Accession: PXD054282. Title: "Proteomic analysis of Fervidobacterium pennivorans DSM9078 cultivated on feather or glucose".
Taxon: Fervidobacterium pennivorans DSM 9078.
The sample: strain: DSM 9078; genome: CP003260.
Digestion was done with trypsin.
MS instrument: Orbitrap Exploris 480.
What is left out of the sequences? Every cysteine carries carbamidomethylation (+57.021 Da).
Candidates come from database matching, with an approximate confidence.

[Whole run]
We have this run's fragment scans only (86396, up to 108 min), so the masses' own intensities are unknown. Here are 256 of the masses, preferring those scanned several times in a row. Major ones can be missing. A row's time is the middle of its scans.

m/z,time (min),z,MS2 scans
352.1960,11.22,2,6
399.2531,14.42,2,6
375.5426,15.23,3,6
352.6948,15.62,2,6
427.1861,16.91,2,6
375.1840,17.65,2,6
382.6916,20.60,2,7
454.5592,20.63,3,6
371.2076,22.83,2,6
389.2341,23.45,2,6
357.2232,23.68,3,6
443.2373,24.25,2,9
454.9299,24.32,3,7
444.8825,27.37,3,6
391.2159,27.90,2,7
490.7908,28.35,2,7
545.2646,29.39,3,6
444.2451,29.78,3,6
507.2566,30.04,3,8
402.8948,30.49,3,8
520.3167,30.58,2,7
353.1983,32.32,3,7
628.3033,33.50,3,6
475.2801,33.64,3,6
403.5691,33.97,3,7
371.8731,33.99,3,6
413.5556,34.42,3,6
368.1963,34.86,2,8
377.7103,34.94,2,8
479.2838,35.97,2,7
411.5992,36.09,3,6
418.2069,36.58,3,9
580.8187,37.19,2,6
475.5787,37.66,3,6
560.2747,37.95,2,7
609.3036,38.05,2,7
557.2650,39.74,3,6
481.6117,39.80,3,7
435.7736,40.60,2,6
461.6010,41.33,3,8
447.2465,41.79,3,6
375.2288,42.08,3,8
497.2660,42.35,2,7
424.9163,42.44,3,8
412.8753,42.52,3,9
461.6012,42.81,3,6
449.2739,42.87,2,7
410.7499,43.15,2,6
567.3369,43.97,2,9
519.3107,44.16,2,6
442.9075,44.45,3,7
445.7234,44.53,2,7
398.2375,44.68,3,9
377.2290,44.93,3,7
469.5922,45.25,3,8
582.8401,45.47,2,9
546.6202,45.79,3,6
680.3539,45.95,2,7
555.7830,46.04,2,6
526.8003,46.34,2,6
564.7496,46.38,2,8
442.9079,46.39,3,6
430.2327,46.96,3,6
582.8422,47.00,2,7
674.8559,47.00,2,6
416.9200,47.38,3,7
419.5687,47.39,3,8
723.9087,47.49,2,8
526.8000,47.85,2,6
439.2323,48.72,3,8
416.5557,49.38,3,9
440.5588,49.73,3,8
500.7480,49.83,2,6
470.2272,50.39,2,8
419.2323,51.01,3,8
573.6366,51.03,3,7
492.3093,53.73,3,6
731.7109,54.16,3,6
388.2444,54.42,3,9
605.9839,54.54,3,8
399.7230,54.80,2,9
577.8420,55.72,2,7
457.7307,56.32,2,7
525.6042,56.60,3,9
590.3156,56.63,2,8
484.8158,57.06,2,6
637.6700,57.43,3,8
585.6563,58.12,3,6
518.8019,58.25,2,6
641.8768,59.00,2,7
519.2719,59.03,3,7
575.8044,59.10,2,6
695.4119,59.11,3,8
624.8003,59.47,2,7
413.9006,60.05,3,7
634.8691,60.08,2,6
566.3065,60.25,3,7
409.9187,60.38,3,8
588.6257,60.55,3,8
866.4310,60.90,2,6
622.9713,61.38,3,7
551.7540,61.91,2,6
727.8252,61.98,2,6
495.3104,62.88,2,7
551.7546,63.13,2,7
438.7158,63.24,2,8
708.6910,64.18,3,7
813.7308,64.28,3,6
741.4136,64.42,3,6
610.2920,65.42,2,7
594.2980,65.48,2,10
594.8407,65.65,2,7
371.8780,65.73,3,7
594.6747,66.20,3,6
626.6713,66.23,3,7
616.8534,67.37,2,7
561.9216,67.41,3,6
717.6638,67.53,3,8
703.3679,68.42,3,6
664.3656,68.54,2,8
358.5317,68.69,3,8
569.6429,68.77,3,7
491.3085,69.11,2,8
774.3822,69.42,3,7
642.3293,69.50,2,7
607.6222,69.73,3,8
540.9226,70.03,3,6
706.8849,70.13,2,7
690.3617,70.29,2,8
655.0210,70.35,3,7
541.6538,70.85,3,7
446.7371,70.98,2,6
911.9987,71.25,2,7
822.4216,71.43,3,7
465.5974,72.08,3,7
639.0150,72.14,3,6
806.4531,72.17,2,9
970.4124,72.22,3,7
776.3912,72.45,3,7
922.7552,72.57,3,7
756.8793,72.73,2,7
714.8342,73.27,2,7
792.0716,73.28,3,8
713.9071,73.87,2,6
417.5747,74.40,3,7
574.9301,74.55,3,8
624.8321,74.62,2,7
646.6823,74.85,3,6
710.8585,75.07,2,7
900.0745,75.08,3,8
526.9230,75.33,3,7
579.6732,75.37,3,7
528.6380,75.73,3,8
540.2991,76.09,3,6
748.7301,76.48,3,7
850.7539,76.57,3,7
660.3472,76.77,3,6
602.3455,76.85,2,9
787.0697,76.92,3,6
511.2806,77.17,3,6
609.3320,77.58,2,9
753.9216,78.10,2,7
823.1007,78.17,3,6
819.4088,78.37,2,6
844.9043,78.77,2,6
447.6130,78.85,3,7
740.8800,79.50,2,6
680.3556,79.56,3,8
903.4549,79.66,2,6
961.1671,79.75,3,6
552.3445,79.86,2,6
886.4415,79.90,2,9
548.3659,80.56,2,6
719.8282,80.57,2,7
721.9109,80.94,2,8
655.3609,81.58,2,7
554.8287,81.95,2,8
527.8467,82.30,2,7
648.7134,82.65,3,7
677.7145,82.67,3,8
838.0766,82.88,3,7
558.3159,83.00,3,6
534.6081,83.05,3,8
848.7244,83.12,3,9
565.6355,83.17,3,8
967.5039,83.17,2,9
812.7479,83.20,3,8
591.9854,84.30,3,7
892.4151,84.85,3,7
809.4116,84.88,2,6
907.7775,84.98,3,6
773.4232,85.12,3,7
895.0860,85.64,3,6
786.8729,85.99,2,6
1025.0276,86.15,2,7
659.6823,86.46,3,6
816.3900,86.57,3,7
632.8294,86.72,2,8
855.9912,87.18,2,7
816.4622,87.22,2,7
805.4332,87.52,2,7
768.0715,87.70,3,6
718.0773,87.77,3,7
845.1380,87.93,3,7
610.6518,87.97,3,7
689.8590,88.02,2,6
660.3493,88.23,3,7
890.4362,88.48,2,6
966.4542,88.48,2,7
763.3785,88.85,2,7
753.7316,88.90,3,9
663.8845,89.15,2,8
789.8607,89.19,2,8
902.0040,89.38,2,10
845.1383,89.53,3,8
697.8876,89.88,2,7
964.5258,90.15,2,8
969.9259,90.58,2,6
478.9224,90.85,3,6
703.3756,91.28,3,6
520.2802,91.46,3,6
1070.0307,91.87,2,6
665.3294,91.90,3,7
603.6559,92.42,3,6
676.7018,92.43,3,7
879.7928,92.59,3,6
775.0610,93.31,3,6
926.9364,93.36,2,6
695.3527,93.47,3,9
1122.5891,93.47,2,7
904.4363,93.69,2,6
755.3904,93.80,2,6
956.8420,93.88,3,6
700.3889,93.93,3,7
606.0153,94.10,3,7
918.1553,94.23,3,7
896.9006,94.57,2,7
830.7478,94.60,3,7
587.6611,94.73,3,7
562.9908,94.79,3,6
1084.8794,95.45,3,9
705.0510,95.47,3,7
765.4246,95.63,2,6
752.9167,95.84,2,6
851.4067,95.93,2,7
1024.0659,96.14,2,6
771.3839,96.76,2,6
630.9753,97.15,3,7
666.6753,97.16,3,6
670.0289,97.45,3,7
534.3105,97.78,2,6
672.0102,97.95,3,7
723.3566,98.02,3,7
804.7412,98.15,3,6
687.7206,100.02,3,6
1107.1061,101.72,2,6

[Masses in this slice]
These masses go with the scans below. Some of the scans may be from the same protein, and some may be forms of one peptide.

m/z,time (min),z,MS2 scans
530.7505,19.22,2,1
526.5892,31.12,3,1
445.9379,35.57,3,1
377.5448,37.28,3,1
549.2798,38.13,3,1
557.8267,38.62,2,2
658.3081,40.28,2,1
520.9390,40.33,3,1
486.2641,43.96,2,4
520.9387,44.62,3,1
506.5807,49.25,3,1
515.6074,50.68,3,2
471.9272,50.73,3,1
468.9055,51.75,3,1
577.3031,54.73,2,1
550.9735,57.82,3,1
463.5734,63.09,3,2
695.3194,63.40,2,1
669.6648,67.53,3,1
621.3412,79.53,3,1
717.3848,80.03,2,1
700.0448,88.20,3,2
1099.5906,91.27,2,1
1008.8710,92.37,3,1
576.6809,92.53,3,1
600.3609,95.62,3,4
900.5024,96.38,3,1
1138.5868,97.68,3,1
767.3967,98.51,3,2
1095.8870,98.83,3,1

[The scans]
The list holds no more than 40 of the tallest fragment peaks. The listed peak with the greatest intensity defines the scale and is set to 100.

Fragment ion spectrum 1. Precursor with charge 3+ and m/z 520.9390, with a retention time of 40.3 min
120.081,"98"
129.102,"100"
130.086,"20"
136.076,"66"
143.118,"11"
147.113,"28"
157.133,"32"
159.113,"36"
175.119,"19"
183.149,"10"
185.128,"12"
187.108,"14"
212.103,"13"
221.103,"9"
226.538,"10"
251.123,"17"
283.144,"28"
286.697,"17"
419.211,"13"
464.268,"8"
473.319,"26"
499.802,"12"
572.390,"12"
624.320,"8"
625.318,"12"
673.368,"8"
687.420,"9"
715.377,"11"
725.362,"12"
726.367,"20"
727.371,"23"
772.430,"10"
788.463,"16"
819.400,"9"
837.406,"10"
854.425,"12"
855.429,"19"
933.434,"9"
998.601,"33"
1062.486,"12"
First choice: MFM(+15.99)HPLTDVGIKR (prob. 85%) or M(+15.99)FMHPLTDVGIKR (prob. 15%)
Localization is not certain.
Source protein: Probable transaldolase (tal, H9UEJ5)
What each peak is (top candidate): 175.119 = y1, 473.319 = y4, 572.390 = y5, 286.697 = y5^2+, 687.420 = y6, 788.463 = y7, 998.601 = y9, 499.802 = y9^2+, 715.377 = y12^2+, 251.123 = a2, 120.081 = F immonium

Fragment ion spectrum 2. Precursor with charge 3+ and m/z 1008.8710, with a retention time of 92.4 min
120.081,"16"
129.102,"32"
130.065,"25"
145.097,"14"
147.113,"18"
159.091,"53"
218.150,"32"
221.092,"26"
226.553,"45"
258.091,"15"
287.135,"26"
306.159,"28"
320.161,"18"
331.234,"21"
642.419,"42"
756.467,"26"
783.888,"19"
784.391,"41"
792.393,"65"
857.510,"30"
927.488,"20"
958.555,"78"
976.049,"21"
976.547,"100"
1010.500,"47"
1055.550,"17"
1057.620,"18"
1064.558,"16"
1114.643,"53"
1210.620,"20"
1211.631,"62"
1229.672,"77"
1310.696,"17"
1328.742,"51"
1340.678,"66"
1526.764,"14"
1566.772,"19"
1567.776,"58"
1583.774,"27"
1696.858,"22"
First choice: TANLEEIRQGVEWGIVDGVTTNPTLIAK (prob. 99%)
Source protein: Probable transaldolase (tal, H9UEJ5)
What each peak is: 147.113 = y1, 218.150 = y2, 331.234 = y3, 642.419 = y6, 756.467 = y7, 857.510 = y8, 958.555 = y9, 1057.620 = y10, 1114.643 = y11, 1229.672 = y12, 1328.742 = y13, 287.135 = b3, 927.488 = b8, 1055.550 = b9, 1211.631 = b11, 1340.678 = b12, 1526.764 = b13, 1583.774 = b14, 792.393 = b14^2+, 1696.858 = b15, 129.102 = y1-H2O, 783.888 = b14-NH3^2+, 145.097 = a2, 159.091 = W immonium

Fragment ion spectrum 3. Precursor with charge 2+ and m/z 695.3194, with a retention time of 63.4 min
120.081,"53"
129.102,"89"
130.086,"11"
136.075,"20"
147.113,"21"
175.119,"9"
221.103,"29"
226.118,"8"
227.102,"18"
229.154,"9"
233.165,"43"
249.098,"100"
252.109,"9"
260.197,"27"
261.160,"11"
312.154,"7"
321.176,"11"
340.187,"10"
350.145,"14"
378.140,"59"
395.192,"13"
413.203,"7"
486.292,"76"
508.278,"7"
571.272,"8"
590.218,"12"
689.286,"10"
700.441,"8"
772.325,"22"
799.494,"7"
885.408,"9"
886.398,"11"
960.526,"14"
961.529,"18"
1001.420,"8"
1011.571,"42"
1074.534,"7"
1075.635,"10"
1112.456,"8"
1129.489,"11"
First choice: FLQDWESYKSS (prob. 90%)
Source protein: Probable transaldolase (tal, H9UEJ5)
What each peak is: 321.176 = y3, 571.272 = y5, 886.398 = y7, 1001.420 = y8, 1129.489 = y9, 261.160 = b2, 1112.456 = y9-NH3, 233.165 = a2, 120.081 = F immonium, 136.075 = Y immonium

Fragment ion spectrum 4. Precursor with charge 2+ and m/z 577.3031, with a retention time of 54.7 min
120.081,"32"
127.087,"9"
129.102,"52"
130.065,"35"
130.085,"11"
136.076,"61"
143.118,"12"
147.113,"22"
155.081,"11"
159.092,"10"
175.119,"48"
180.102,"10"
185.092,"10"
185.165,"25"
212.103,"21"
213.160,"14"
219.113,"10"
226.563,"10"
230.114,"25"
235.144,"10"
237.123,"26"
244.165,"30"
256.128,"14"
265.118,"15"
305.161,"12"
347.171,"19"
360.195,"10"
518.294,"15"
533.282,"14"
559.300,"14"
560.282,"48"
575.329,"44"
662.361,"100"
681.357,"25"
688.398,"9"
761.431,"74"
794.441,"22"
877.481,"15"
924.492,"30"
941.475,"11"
First choice: GATYVSPFVGR (prob. 99%)
Source protein: Probable transaldolase (tal, H9UEJ5)
What each peak is: 175.119 = y1, 575.329 = y5, 662.361 = y6, 761.431 = y7, 924.492 = y8, 230.114 = b3, 212.103 = b3-H2O, 185.092 = int(SP), 237.123 = int(TY-CO), 265.118 = int(TY), 120.081 = F immonium, 136.076 = Y immonium

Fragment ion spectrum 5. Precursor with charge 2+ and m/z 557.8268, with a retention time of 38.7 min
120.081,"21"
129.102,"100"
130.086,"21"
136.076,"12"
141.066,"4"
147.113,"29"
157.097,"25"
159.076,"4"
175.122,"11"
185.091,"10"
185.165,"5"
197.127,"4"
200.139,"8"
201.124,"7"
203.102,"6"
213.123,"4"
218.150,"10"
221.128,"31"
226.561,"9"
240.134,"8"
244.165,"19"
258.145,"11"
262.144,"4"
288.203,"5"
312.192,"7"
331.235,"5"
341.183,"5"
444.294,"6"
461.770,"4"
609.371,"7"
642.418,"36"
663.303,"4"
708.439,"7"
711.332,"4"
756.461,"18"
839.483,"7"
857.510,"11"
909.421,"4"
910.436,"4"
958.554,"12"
Against scan 2, the neutral mass is about 1909.95 Da lighter. Shared peaks include scan 2's y1, y2, y3, y6, y7, y8 and y9.
First choice: GVTTNPTLIAK (prob. 99%)
Source protein: Probable transaldolase (tal, H9UEJ5)
What each peak is: 147.113 = y1, 218.150 = y2, 331.235 = y3, 642.418 = y6, 756.461 = y7, 857.510 = y8, 958.554 = y9, 157.097 = b2, 258.145 = b3, 130.086 = y1-NH3, 200.139 = y2-H2O, 201.124 = y2-NH3, 240.134 = b3-H2O, 341.183 = b4-H2O, 129.102 = a2, 185.091 = int(TT-H2O), 203.102 = int(TT), 312.192 = int(PTL)

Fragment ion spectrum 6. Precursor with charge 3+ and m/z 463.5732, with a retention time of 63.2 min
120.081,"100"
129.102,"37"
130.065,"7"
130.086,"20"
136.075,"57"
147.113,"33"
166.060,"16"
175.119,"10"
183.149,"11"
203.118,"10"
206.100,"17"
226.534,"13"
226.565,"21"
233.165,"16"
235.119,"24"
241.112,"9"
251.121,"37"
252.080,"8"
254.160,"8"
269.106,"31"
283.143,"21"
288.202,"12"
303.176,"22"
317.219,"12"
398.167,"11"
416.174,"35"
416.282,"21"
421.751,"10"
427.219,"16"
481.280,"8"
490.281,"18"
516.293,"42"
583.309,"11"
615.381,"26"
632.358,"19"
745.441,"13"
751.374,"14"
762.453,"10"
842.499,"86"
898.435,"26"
First choice: MFMHPLTDVGIK (prob. 99%)
Source protein: Probable transaldolase (tal, H9UEJ5)
What each peak is: 147.113 = y1, 317.219 = y3, 416.282 = y4, 632.358 = y6, 745.441 = y7, 842.499 = y8, 421.751 = y8^2+, 490.281 = y9^2+, 129.102 = y1-H2O, 130.086 = y1-NH3, 481.280 = y9-H2O^2+, 251.121 = a2, 235.119 = int(HP), 241.112 = int(MH-CO), 269.106 = int(MH), 416.174 = int(FMH), 427.219 = int(PLTD), 583.309 = int(PLTDVG), 120.081 = F immonium

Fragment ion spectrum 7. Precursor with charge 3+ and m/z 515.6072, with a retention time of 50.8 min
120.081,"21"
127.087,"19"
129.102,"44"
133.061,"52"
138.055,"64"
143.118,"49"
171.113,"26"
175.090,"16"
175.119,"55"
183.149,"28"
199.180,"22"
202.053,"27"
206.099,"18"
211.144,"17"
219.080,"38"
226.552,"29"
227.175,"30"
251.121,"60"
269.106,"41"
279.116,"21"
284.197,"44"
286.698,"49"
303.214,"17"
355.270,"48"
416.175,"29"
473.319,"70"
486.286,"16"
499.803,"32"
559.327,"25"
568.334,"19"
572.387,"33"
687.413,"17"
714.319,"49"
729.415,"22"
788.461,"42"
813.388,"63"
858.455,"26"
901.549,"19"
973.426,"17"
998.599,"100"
Relative to scan 1, this peptide measures about 16.00 Da lighter. Recurring here: scan 1's y1, y4, y5, y5^2+, y6, y7, y9 and y9^2+.
First choice: MFMHPLTDVGIKR (prob. 99%)
Source protein: Probable transaldolase (tal, H9UEJ5)
What each peak is: 175.119 = y1, 303.214 = y2, 473.319 = y4, 572.387 = y5, 286.698 = y5^2+, 687.413 = y6, 788.461 = y7, 901.549 = y8, 998.599 = y9, 499.803 = y9^2+, 568.334 = y10^2+, 279.116 = b2, 973.426 = b8, 559.327 = y10-H2O^2+, 251.121 = a2, 143.118 = int(GI-CO), 171.113 = int(GI), 183.149 = int(PL-CO), 211.144 = int(PL), 269.106 = int(MH), 416.175 = int(FMH), 120.081 = F immonium

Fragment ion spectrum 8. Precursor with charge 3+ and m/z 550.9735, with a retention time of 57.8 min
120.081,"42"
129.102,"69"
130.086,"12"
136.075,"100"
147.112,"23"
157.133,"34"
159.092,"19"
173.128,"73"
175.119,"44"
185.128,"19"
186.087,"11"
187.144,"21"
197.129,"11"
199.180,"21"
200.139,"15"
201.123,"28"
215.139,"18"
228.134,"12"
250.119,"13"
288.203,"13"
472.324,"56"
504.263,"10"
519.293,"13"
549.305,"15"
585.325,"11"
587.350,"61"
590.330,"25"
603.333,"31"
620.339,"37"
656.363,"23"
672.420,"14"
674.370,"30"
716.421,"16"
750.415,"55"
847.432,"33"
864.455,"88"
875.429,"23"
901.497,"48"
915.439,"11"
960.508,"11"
First choice: unknown

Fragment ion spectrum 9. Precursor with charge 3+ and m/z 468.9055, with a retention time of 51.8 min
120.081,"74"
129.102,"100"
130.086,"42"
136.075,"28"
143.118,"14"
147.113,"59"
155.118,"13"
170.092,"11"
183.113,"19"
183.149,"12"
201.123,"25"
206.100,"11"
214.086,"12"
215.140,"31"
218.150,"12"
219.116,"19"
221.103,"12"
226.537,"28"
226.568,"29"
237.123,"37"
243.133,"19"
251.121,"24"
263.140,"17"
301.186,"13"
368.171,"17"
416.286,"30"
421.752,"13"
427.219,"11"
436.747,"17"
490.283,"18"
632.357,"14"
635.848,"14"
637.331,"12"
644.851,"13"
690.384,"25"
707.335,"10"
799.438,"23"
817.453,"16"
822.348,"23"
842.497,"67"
Compared with scan 6, the neutral mass is about 16.00 Da heavier. The peaks in common include that scan's y1, y4, y6, y8, y8^2+ and y9^2+.
First choice: MFM(+15.99)HPLTDVGIK (prob. 90%) or M(+15.99)FMHPLTDVGIK (prob. 5%)
Localization is not certain.
Source protein: Probable transaldolase (tal, H9UEJ5)
What each peak is (top candidate): 147.113 = y1, 416.286 = y4, 632.357 = y6, 842.497 = y8, 421.752 = y8^2+, 490.283 = y9^2+, 637.331 = y11^2+, 129.102 = y1-H2O, 130.086 = y1-NH3, 251.121 = a2, 427.219 = int(PLTD), 120.081 = F immonium

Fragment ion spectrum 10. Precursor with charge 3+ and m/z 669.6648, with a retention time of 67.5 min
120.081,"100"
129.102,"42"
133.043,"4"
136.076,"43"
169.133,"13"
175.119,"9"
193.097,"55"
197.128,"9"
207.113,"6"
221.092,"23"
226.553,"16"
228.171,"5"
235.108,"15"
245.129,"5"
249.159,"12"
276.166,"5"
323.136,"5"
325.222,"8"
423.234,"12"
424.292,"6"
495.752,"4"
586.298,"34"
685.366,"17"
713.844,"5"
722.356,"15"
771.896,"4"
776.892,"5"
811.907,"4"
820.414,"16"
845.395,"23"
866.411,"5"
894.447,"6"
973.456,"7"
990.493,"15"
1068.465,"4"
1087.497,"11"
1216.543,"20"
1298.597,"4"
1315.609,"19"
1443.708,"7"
First choice: GYFPVKVENQCVYFTR (prob. 99%)
Source protein: Archease protein family (DUF101/UPF0211) (Ferpe_0998, H9UC64)
What each peak is: 175.119 = y1, 276.166 = y2, 423.234 = y3, 586.298 = y4, 685.366 = y5, 845.395 = y6, 973.456 = y7, 1087.497 = y8, 1216.543 = y9, 1315.609 = y10, 1443.708 = y11, 722.356 = y11^2+, 771.896 = y12^2+, 820.414 = y13^2+, 221.092 = b2, 866.411 = b14^2+, 713.844 = y11-NH3^2+, 811.907 = y13-NH3^2+, 193.097 = a2, 169.133 = int(PV-CO), 197.128 = int(PV), 228.171 = int(VK), 245.129 = int(FP), 325.222 = int(PVK), 424.292 = int(PVKV), 120.081 = F immonium, 133.043 = C(cam) immonium, 136.076 = Y immonium

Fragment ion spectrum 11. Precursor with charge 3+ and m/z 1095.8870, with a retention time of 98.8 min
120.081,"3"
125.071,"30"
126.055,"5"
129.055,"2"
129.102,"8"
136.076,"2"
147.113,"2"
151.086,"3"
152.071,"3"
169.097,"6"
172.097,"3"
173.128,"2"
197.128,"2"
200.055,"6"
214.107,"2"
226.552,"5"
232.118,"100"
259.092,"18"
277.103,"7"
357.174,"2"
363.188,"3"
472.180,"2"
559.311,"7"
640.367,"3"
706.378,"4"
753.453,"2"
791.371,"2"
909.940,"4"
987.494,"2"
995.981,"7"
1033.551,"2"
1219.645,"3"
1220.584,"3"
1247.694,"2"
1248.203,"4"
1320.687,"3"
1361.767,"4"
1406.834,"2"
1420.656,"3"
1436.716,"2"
First choice: IKEICELVQGPVSAEVISLNWEGMVEEAR (prob. 50%)
Source protein: Probable transaldolase (tal, H9UEJ5), if the peptide is right
What each peak is: 791.371 = y7, 1420.656 = y12, 1033.551 = b19^2+

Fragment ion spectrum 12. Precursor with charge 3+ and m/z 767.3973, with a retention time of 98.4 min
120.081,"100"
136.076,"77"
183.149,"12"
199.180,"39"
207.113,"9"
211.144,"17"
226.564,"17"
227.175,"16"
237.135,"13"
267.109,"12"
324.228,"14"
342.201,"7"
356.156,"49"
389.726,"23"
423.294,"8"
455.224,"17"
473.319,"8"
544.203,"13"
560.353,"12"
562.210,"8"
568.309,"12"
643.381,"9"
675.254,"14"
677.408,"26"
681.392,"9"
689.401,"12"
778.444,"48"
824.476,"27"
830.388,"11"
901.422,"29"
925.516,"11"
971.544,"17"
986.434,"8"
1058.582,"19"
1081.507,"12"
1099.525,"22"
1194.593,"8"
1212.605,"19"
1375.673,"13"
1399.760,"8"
First choice: unassigned

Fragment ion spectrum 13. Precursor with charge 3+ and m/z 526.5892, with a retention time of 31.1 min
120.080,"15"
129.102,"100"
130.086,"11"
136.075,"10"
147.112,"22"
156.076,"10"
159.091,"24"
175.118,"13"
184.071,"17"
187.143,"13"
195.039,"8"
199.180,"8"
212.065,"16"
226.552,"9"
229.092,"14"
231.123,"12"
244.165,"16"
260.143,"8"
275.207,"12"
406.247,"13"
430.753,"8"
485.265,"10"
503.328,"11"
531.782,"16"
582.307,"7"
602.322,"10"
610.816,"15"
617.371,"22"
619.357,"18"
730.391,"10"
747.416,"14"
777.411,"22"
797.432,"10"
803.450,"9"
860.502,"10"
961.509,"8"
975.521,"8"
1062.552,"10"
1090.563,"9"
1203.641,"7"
First choice: NNEGTSDLQNVMKK (prob. 99%)
Source protein: Archease protein family (DUF101/UPF0211) (Ferpe_0998, H9UC64)
What each peak is: 147.112 = y1, 275.207 = y2, 406.247 = y3, 619.357 = y5, 747.416 = y6, 860.502 = y7, 430.753 = y7^2+, 975.521 = y8, 1062.552 = y9, 531.782 = y9^2+, 582.307 = y10^2+, 610.816 = y11^2+, 229.092 = b2, 129.102 = y1-H2O, 130.086 = y1-NH3, 730.391 = y6-NH3, 212.065 = b2-NH3

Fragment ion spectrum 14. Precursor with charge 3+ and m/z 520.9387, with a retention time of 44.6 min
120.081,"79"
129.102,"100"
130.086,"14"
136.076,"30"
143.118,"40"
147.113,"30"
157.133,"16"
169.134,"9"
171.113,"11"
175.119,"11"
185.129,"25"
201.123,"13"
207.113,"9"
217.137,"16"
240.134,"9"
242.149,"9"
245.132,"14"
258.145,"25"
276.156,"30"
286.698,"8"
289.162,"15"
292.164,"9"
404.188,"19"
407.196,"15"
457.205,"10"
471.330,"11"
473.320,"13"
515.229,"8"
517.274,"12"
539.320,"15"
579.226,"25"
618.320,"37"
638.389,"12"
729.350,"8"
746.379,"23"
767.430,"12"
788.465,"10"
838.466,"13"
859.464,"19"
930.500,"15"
The same precursor as scan 1, but 4 min later. Recurring here: that scan's y1, y4, y5^2+ and y7.
First choice: MFM(+15.99)HPLTDVGIKR (prob. 60%) or M(+15.99)FMHPLTDVGIKR (prob. 30%)
Localization is not certain.
Source protein: Probable transaldolase (tal, H9UEJ5)
What each peak is (top candidate): 175.119 = y1, 473.320 = y4, 286.698 = y5^2+, 788.465 = y7, 120.081 = F immonium
Further peaks fit a co-eluting peptide: M(+15.99)M(+15.99)VNAFAEVYKTK, charge 3, m/z 521.92; its peaks: 147.113 = y1, 539.320 = y4, 579.226 = b5, 638.389 = y5, 767.430 = y6, 838.466 = y7

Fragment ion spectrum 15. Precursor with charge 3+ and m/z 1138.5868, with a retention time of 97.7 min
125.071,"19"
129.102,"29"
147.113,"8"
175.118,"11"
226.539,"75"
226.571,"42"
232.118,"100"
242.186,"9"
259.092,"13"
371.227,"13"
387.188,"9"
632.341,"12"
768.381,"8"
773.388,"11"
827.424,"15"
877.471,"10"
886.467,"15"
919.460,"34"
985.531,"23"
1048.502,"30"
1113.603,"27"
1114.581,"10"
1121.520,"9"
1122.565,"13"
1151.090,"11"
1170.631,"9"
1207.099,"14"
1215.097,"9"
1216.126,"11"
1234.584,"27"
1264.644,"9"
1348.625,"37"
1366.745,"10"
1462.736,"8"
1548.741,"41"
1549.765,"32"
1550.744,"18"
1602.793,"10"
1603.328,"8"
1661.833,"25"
First choice: IKEICELVQGPVSAEVISLNWEGMVEEARK (prob. 99%)
Source protein: Probable transaldolase (tal, H9UEJ5)
What each peak is: 147.113 = y1, 632.341 = y5, 919.460 = y8, 1048.502 = y9, 1234.584 = y10, 1348.625 = y11, 1548.741 = y13, 1661.833 = y14, 1122.565 = y20^2+, 1151.090 = y21^2+, 1215.097 = y22^2+, 1264.644 = y23^2+, 242.186 = b2, 371.227 = b3, 773.388 = b6, 886.467 = b7, 985.531 = b8, 1113.603 = b9, 1170.631 = b10, 1366.745 = b12, 827.424 = b15^2+, 129.102 = y1-H2O, 259.092 = int(EE), 387.188 = int(VSAE)

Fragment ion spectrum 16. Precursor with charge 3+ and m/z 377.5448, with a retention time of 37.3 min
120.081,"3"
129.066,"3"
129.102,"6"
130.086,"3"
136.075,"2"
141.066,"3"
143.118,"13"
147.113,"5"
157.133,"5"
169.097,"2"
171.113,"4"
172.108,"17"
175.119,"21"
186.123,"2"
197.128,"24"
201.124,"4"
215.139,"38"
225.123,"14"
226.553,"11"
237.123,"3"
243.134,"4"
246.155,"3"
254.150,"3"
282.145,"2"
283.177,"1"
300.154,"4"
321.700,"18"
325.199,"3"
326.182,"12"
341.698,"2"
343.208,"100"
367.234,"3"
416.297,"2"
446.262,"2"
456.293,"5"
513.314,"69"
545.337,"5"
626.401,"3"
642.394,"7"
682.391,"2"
First choice: ALTYHGLEVK (prob. 60%)
Source protein: Archease protein family (DUF101/UPF0211) (Ferpe_0998, H9UC64), if the peptide is right
What each peak is: 147.113 = y1, 545.337 = y5, 682.391 = y6, 341.698 = y6^2+, 129.102 = y1-H2O, 130.086 = y1-NH3, 157.133 = a2, 136.075 = Y immonium
Further peaks fit a co-eluting peptide: ELGLPAR, charge 2, m/z 378.22; its peaks: 175.119 = y1, 243.134 = b2, 246.155 = y2, 300.154 = b3, 343.208 = y3, 456.293 = y4, 513.314 = y5, 626.401 = y6

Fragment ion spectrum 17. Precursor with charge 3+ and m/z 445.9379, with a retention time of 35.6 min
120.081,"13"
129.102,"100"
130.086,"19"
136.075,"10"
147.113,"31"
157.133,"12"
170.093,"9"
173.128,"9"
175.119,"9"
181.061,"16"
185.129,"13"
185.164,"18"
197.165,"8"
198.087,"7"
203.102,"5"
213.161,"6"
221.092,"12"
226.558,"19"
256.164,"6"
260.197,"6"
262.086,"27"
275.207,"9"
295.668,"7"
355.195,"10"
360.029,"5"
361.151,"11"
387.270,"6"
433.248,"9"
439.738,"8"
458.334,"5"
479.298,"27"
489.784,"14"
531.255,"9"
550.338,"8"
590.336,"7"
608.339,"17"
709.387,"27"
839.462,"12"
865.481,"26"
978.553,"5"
First choice: KLAAIDEHVVIK (prob. 90%)
Source protein: Probable transaldolase (tal, H9UEJ5)
What each peak is: 147.113 = y1, 260.197 = y2, 458.334 = y4, 839.462 = y7, 439.738 = b8^2+, 129.102 = y1-H2O, 130.086 = y1-NH3
Further peaks fit a co-eluting peptide: NM(+15.99)VIGVTEGFKK, charge 3, m/z 446.91; its peaks: 262.086 = b2, 275.207 = y2, 361.151 = b3, 479.298 = y4, 608.339 = y5, 709.387 = y6, 865.481 = y8

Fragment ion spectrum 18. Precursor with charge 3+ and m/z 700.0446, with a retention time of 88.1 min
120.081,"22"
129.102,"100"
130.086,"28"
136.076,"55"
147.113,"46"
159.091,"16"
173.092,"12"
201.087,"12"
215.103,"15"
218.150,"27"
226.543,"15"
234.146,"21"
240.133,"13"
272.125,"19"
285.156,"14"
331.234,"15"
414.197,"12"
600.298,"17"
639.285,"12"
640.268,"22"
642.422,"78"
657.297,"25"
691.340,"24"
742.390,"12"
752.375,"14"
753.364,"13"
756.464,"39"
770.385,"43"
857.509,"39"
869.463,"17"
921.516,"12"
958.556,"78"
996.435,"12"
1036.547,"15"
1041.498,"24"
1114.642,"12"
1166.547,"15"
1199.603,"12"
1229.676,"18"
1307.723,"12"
Against scan 2, the neutral mass is about 926.48 Da lighter. The peaks in common include scan 2's y2, y3, y6, y7, y8, y9, y11 and y12. Moved by the same mass: scan 2's b11 to 285.156 (b3 here), b12 to 414.197 (b4 here), b14 to 657.297 (b6 here), b15 to 770.385 (b7 here).
First choice: QGVEWGIVDGVTTNPTLIAK (prob. 99%)
Source protein: Probable transaldolase (tal, H9UEJ5)
What each peak is: 147.113 = y1, 218.150 = y2, 331.234 = y3, 642.422 = y6, 756.464 = y7, 857.509 = y8, 958.556 = y9, 1114.642 = y11, 1229.676 = y12, 285.156 = b3, 414.197 = b4, 657.297 = b6, 770.385 = b7, 869.463 = b8, 1041.498 = b10, 129.102 = y1-H2O, 130.086 = y1-NH3, 639.285 = b6-H2O, 640.268 = b6-NH3, 752.375 = b7-H2O, 753.364 = b7-NH3, 742.390 = a7, 215.103 = int(VD), 272.125 = int(VDG), 159.091 = W immonium

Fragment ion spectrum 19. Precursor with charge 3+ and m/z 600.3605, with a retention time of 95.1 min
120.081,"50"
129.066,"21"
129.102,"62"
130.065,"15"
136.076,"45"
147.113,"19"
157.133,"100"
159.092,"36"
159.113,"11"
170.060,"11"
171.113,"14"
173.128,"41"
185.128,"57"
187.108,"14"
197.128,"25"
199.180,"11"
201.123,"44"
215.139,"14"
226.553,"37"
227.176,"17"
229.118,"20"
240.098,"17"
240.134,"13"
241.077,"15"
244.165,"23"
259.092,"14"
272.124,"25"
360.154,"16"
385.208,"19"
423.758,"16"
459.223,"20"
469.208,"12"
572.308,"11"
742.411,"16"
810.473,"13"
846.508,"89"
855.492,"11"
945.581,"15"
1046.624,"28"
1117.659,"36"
First choice: ALIGVDIATVPFDVLKK (prob. 90%)
Source protein: Probable transaldolase (tal, H9UEJ5)
What each peak is: 147.113 = y1, 846.508 = y7, 423.758 = y7^2+, 945.581 = y8, 1046.624 = y9, 1117.659 = y10, 185.128 = b2, 129.102 = y1-H2O, 157.133 = a2, 272.124 = int(GVD), 360.154 = int(PFD), 385.208 = int(IGVD), 459.223 = int(VPFD), 572.308 = int(PFDVL), 120.081 = F immonium

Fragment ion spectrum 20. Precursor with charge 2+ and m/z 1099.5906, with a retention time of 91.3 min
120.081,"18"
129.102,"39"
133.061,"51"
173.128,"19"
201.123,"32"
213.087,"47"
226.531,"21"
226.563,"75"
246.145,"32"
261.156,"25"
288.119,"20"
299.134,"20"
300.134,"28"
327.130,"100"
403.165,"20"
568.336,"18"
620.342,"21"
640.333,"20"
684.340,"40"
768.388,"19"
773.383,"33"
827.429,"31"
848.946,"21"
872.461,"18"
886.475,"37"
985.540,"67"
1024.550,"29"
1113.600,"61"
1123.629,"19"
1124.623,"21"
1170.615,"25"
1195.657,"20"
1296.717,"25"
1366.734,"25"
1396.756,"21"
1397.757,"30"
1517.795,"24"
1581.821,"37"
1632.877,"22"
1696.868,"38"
Against scan 15, the neutral mass is about 1215.57 Da lighter. The peaks in common include that scan's b6, b7, b8, b9, b10, b12 and b15^2+.
First choice: IKEICELVQGPVSAEVISLN (prob. 90%)
Source protein: Probable transaldolase (tal, H9UEJ5)
What each peak is: 133.061 = y1, 246.145 = y2, 773.383 = b6, 886.475 = b7, 985.540 = b8, 1113.600 = b9, 1170.615 = b10, 1366.734 = b12, 827.429 = b15^2+, 1696.868 = y16-H2O, 1024.550 = b19-H2O^2+, 288.119 = int(SAE), 403.165 = int(EIC)

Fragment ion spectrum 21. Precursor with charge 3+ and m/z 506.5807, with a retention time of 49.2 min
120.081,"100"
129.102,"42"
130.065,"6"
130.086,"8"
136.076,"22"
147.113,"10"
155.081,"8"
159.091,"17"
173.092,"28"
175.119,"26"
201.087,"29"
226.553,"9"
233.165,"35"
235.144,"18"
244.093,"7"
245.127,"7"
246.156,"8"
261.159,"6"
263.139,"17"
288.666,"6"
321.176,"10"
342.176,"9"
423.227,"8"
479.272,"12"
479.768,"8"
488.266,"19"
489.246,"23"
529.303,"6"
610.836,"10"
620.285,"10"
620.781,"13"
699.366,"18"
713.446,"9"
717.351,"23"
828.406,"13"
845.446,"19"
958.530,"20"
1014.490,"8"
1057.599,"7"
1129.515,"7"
Against scan 3, this peptide measures about 128.10 Da heavier. The peaks in common include that scan's b2. Shifted by that mass: that scan's y5 to 699.366 (y6 here), y7 to 1014.490 (y8 here), y8 to 1129.515 (y9 here).
First choice: FLQDWESYKSSK (prob. 99%)
Source protein: Probable transaldolase (tal, H9UEJ5)
What each peak is: 147.113 = y1, 321.176 = y3, 699.366 = y6, 828.406 = y7, 1014.490 = y8, 1129.515 = y9, 261.159 = b2, 129.102 = y1-H2O, 130.086 = y1-NH3, 620.285 = y10-H2O^2+, 620.781 = y10-NH3^2+, 233.165 = a2, 244.093 = int(QD), 120.081 = F immonium, 136.076 = Y immonium, 159.091 = W immonium
Further peaks fit a co-eluting peptide: AEVYVLKNDLEAR, charge 3, m/z 507.27; its peaks: 175.119 = y1, 201.087 = b2, 246.156 = y2, 717.351 = y6, 845.446 = y7, 958.530 = y8, 1057.599 = y9

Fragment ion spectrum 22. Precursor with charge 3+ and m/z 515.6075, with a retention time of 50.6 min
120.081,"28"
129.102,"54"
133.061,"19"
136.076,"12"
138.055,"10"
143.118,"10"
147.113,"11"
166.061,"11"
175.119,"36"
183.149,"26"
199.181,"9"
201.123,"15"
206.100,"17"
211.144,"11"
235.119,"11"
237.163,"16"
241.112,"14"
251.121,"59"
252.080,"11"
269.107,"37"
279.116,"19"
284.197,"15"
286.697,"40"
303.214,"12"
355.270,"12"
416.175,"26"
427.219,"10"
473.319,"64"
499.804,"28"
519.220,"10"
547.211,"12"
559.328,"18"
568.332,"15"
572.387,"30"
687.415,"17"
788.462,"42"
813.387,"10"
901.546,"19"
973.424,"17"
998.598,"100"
Same precursor as scan 7 and at about the same time. The peaks in common include that scan's y5, y5^2+, y6, y7, y8, y9, y9^2+ and y10^2+.
First choice: MFMHPLTDVGIKR (prob. 99%)
Source protein: Probable transaldolase (tal, H9UEJ5)
What each peak is: 175.119 = y1, 303.214 = y2, 473.319 = y4, 237.163 = y4^2+, 572.387 = y5, 286.697 = y5^2+, 687.415 = y6, 788.462 = y7, 901.546 = y8, 998.598 = y9, 499.804 = y9^2+, 568.332 = y10^2+, 279.116 = b2, 547.211 = b4, 973.424 = b8, 559.328 = y10-H2O^2+, 251.121 = a2, 519.220 = a4, 183.149 = int(PL-CO), 211.144 = int(PL), 235.119 = int(HP), 241.112 = int(MH-CO), 269.107 = int(MH), 416.175 = int(FMH), 427.219 = int(PLTD), 120.081 = F immonium

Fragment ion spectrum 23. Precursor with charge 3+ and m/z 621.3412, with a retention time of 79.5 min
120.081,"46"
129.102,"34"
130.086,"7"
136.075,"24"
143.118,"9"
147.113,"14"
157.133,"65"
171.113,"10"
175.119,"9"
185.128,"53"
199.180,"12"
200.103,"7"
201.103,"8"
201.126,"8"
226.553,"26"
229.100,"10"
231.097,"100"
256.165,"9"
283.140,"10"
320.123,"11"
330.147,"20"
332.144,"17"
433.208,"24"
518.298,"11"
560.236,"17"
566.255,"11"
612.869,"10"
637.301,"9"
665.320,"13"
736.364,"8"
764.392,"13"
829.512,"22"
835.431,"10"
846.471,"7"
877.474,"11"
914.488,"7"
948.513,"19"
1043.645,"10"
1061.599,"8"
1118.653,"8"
First choice: LAAIDEHVVIKIPMTPD (prob. 90%)
Source protein: Probable transaldolase (tal, H9UEJ5)
What each peak is: 231.097 = y2, 332.144 = y3, 560.236 = y5, 185.128 = b2, 256.165 = b3, 948.513 = b9, 1061.599 = b10, 157.133 = a2, 201.103 = int(PM-CO), 229.100 = int(PM), 330.147 = int(PMT)

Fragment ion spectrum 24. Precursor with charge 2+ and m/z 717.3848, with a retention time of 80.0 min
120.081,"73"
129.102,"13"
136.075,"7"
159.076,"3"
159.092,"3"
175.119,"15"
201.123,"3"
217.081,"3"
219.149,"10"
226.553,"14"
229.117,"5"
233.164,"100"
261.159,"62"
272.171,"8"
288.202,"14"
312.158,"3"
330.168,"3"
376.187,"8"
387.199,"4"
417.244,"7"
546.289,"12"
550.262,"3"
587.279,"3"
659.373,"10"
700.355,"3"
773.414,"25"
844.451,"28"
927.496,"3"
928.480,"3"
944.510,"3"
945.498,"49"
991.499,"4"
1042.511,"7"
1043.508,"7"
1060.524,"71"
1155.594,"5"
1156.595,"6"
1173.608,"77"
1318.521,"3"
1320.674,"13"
First choice: IFLDTANLEEIR (prob. 99%)
Source protein: Probable transaldolase (tal, H9UEJ5)
What each peak is: 175.119 = y1, 288.202 = y2, 417.244 = y3, 546.289 = y4, 659.373 = y5, 773.414 = y6, 844.451 = y7, 945.498 = y8, 1060.524 = y9, 1173.608 = y10, 1320.674 = y11, 261.159 = b2, 927.496 = y8-H2O, 928.480 = y8-NH3, 1042.511 = y9-H2O, 1155.594 = y10-H2O, 233.164 = a2, 201.123 = int(LD-CO), 217.081 = int(DT), 229.117 = int(LD), 376.187 = int(FLD), 120.081 = F immonium, 1043.508 = y9-H2O isotope, 1156.595 = y10-H2O isotope

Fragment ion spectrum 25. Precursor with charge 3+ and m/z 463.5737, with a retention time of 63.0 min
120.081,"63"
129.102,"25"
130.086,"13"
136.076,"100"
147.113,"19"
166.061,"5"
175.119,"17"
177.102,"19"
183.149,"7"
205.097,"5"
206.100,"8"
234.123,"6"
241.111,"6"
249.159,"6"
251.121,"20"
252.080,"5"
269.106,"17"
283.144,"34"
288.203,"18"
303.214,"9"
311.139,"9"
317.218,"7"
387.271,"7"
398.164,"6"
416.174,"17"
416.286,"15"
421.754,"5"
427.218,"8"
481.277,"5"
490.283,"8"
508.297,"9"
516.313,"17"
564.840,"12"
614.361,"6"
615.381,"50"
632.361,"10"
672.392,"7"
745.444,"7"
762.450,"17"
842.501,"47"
Same precursor as scan 6 and at about the same time. Recurring here: scan 6's y1, y3, y4, y6, y7, y8, y8^2+ and y9^2+.
First choice: MFMHPLTDVGIK (prob. 99%)
Source protein: Probable transaldolase (tal, H9UEJ5)
What each peak is: 147.113 = y1, 317.218 = y3, 416.286 = y4, 632.361 = y6, 745.444 = y7, 842.501 = y8, 421.754 = y8^2+, 490.283 = y9^2+, 129.102 = y1-H2O, 130.086 = y1-NH3, 481.277 = y9-H2O^2+, 251.121 = a2, 416.174 = int(FMH), 427.218 = int(PLTD), 120.081 = F immonium
Further peaks fit a co-eluting peptide: YFVELVR, charge 2, m/z 463.26; its peaks: 175.119 = y1, 311.139 = b2, 387.271 = y3, 516.313 = y4, 615.381 = y5, 762.450 = y6

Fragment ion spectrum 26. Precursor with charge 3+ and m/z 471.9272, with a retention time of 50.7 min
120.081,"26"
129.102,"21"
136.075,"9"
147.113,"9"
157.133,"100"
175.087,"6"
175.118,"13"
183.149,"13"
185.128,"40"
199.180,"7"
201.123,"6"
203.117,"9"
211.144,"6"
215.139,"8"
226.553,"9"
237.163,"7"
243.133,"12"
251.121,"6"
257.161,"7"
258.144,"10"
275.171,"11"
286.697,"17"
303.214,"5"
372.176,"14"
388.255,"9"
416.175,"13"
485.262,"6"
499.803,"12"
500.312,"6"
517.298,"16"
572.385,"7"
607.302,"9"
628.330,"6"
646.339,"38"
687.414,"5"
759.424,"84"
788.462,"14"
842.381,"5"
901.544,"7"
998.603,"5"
Relative to scan 7, the neutral mass is about 131.04 Da lighter. Shared peaks include scan 7's y2, y5, y5^2+, y6, y7, y8, y9 and y9^2+. Moved by the same mass: scan 7's b8 to 842.381 (b7 here).
First choice: FMHPLTDVGIKR (prob. 99%)
Source protein: Probable transaldolase (tal, H9UEJ5)
What each peak is: 175.118 = y1, 303.214 = y2, 237.163 = y4^2+, 572.385 = y5, 286.697 = y5^2+, 687.414 = y6, 788.462 = y7, 901.544 = y8, 998.603 = y9, 499.803 = y9^2+, 416.175 = b3, 842.381 = b7, 251.121 = a2, 120.081 = F immonium

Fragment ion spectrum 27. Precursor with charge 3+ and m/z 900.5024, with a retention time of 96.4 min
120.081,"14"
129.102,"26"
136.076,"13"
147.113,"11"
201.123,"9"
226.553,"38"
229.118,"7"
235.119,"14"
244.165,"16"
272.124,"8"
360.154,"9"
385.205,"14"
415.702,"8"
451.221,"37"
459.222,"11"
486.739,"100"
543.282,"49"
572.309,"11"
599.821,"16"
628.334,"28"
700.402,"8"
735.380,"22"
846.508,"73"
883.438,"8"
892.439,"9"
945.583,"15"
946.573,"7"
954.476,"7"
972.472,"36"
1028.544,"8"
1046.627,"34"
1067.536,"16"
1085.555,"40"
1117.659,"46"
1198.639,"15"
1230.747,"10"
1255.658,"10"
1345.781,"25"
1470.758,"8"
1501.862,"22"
Relative to scan 19, the neutral mass is about 900.43 Da heavier. Recurring here: that scan's y1, y7, y8, y9 and y10. Moved by the same mass: scan 19's b2 to 1085.555 (b10 here).
First choice: HPMHVVEAALIGVDIATVPFDVLKK (prob. 99%)
Source protein: Probable transaldolase (tal, H9UEJ5)
What each peak is: 147.113 = y1, 846.508 = y7, 945.583 = y8, 1046.627 = y9, 1117.659 = y10, 1230.747 = y11, 1345.781 = y12, 1501.862 = y14, 235.119 = b2, 415.702 = b7^2+, 451.221 = b8^2+, 972.472 = b9, 486.739 = b9^2+, 1085.555 = b10, 543.282 = b10^2+, 1198.639 = b11, 599.821 = b11^2+, 1255.658 = b12, 628.334 = b12^2+, 735.380 = b14^2+, 129.102 = y1-H2O, 1067.536 = b10-H2O, 201.123 = int(TV), 229.118 = int(VE), 272.124 = int(EAA), 360.154 = int(PFD), 385.205 = int(EAAL), 459.222 = int(VPFD), 572.309 = int(PFDVL), 700.402 = int(PFDVLK), 120.081 = F immonium

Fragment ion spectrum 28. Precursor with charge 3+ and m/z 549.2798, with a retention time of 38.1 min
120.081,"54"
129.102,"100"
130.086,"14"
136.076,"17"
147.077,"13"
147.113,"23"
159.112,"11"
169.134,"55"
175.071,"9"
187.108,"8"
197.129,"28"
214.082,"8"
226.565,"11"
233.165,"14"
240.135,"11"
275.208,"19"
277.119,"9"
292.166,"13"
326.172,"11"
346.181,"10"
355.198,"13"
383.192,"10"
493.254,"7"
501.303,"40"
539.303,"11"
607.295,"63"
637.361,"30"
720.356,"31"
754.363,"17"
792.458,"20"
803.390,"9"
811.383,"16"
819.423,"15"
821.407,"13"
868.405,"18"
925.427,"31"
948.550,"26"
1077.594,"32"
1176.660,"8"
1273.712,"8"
First choice: FLQDWESYKSSKK (prob. 50%)
Source protein: Probable transaldolase (tal, H9UEJ5), if the peptide is right
What each peak is: 147.113 = y1, 275.208 = y2, 129.102 = y1-H2O, 130.086 = y1-NH3, 233.165 = a2, 120.081 = F immonium, 136.076 = Y immonium

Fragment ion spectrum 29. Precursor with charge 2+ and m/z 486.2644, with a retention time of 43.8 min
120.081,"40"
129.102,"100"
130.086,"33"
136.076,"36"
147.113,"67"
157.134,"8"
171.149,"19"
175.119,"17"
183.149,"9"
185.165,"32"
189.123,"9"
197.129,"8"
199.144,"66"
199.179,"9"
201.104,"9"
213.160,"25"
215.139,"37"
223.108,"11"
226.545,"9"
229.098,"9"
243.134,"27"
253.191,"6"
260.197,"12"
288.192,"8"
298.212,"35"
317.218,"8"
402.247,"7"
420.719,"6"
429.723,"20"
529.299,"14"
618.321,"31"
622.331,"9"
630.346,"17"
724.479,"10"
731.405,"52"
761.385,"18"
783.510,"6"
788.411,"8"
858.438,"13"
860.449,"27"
First choice: IPMTPDGIK (prob. 99%)
Source protein: Probable transaldolase (tal, H9UEJ5)
What each peak is: 147.113 = y1, 260.197 = y2, 317.218 = y3, 529.299 = y5, 630.346 = y6, 761.385 = y7, 858.438 = y8, 429.723 = y8^2+, 129.102 = y1-H2O, 130.086 = y1-NH3, 420.719 = y8-H2O^2+, 183.149 = a2

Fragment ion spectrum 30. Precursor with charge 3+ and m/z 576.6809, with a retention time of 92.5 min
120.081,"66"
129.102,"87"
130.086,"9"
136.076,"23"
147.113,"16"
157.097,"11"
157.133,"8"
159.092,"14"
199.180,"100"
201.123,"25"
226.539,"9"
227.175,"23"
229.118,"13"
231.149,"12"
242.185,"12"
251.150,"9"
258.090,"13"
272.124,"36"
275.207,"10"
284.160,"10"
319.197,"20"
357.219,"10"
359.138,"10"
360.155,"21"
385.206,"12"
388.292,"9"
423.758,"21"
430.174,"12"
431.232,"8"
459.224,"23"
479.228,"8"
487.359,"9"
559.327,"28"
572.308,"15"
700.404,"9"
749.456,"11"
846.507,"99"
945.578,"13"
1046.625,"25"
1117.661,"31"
Relative to scan 19, this peptide measures about 71.04 Da lighter. The peaks in common include that scan's y1, y7, y7^2+, y8, y9 and y10.
First choice: LIGVDIATVPFDVLKK (prob. 99%)
Source protein: Probable transaldolase (tal, H9UEJ5)
What each peak is: 147.113 = y1, 275.207 = y2, 388.292 = y3, 487.359 = y4, 749.456 = y6, 846.507 = y7, 423.758 = y7^2+, 945.578 = y8, 1046.625 = y9, 1117.661 = y10, 227.175 = b2, 129.102 = y1-H2O, 130.086 = y1-NH3, 199.180 = a2, 157.097 = int(GV), 201.123 = int(TV), 229.118 = int(DI), 242.185 = int(LK), 272.124 = int(GVD), 360.155 = int(PFD), 385.206 = int(IGVD), 459.224 = int(VPFD), 572.308 = int(PFDVL), 700.404 = int(PFDVLK), 120.081 = F immonium

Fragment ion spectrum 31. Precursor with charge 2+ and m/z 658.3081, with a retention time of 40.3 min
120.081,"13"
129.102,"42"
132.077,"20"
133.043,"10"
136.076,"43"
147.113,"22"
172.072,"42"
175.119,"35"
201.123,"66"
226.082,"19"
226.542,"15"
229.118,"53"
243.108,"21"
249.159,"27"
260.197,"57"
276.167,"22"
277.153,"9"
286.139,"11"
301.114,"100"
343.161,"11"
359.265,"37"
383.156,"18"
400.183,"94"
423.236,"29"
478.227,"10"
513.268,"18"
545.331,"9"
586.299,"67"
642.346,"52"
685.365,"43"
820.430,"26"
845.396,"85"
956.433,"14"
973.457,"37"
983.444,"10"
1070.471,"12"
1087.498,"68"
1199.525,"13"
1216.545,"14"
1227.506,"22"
Against scan 10, this peptide measures about 691.37 Da lighter. Recurring here: that scan's y2, y3, y4, y5, y6, y7, y8 and y9.
First choice: VENQCVYFTR (prob. 99%)
Source protein: Archease protein family (DUF101/UPF0211) (Ferpe_0998, H9UC64)
What each peak is: 175.119 = y1, 276.167 = y2, 423.236 = y3, 586.299 = y4, 685.365 = y5, 845.396 = y6, 973.457 = y7, 1087.498 = y8, 1216.545 = y9, 229.118 = b2, 343.161 = b3, 956.433 = y7-NH3, 478.227 = y7-H2O^2+, 1070.471 = y8-NH3, 1199.525 = y9-NH3, 201.123 = a2, 243.108 = int(NQ), 120.081 = F immonium, 133.043 = C(cam) immonium, 136.076 = Y immonium

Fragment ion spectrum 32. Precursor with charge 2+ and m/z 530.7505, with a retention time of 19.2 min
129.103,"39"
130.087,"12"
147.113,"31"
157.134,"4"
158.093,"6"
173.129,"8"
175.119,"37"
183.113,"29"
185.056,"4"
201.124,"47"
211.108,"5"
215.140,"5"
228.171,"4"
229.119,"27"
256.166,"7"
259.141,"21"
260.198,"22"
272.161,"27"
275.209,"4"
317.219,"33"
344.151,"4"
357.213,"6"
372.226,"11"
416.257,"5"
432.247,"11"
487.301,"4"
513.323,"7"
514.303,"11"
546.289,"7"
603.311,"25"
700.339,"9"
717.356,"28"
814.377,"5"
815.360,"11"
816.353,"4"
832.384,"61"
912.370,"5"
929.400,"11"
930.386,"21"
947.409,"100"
First choice: IDDNGNDGLK (prob. 99%)
Source protein: Probable transaldolase (tal, H9UEJ5)
What each peak is: 147.113 = y1, 260.198 = y2, 317.219 = y3, 432.247 = y4, 546.289 = y5, 603.311 = y6, 717.356 = y7, 832.384 = y8, 947.409 = y9, 229.119 = b2, 129.103 = y1-H2O, 130.087 = y1-NH3, 814.377 = y8-H2O, 815.360 = y8-NH3, 929.400 = y9-H2O, 930.386 = y9-NH3, 211.108 = b2-H2O, 201.124 = a2

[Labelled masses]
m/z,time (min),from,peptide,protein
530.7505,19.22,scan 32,IDDNGNDGLK,tal
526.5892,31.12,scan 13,NNEGTSDLQNVMKK,Archease protein family (DUF101/UPF0211) (H9UC64)
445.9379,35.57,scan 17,KLAAIDEHVVIK,tal
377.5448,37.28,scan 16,ALTYHGLEVK (uncertain),"Archease protein family (DUF101/UPF0211) (H9UC64), if the peptide is right"
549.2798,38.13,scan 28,FLQDWESYKSSKK (uncertain),"tal, if the peptide is right"
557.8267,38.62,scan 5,GVTTNPTLIAK,tal
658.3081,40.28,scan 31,VENQCVYFTR,Archease protein family (DUF101/UPF0211) (H9UC64)
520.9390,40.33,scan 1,MFM(+15.99)HPLTDVGIKR (site uncertain),tal
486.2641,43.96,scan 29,IPMTPDGIK,tal
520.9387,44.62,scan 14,MFM(+15.99)HPLTDVGIKR (site uncertain),tal
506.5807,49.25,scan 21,FLQDWESYKSSK,tal
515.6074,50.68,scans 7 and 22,MFMHPLTDVGIKR,tal
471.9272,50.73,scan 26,FMHPLTDVGIKR,tal
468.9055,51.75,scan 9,MFM(+15.99)HPLTDVGIK (site uncertain),tal
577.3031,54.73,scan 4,GATYVSPFVGR,tal
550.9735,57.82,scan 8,not assigned,-
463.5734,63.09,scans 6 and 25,MFMHPLTDVGIK,tal
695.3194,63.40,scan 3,FLQDWESYKSS,tal
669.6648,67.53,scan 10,GYFPVKVENQCVYFTR,Archease protein family (DUF101/UPF0211) (H9UC64)
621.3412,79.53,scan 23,LAAIDEHVVIKIPMTPD,tal
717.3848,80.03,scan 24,IFLDTANLEEIR,tal
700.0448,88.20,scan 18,QGVEWGIVDGVTTNPTLIAK,tal
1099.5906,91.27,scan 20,IKEICELVQGPVSAEVISLN,tal
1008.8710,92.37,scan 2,TANLEEIRQGVEWGIVDGVTTNPTLIAK,tal
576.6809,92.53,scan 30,LIGVDIATVPFDVLKK,tal
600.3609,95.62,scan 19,ALIGVDIATVPFDVLKK,tal
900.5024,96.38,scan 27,HPMHVVEAALIGVDIATVPFDVLKK,tal
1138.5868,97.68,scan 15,IKEICELVQGPVSAEVISLNWEGMVEEARK,tal
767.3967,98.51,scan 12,not assigned,-
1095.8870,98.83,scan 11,IKEICELVQGPVSAEVISLNWEGMVEEAR (only a guess),"tal, if the peptide is right"

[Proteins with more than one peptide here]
- Scans 1, 2, 3, 4, 5, 6, 7, 9, 14, 15, 17, 18, 19, 20, 21, 22, 23, 24, 25, 26, 27, 29, 30 and 32: 19 peptides of Probable transaldolase (tal, H9UEJ5). These scans cover residues 3-34, 43-92, 122-142 and 167-216 of its 217 residues. Scans 11 and 28 may belong here too.
- Scans 10, 13 and 31: 3 peptides of Archease protein family (DUF101/UPF0211) (Ferpe_0998, H9UC64). These scans cover residues 57-70 and 100-115 of its 146 residues. Scan 16 may belong here too.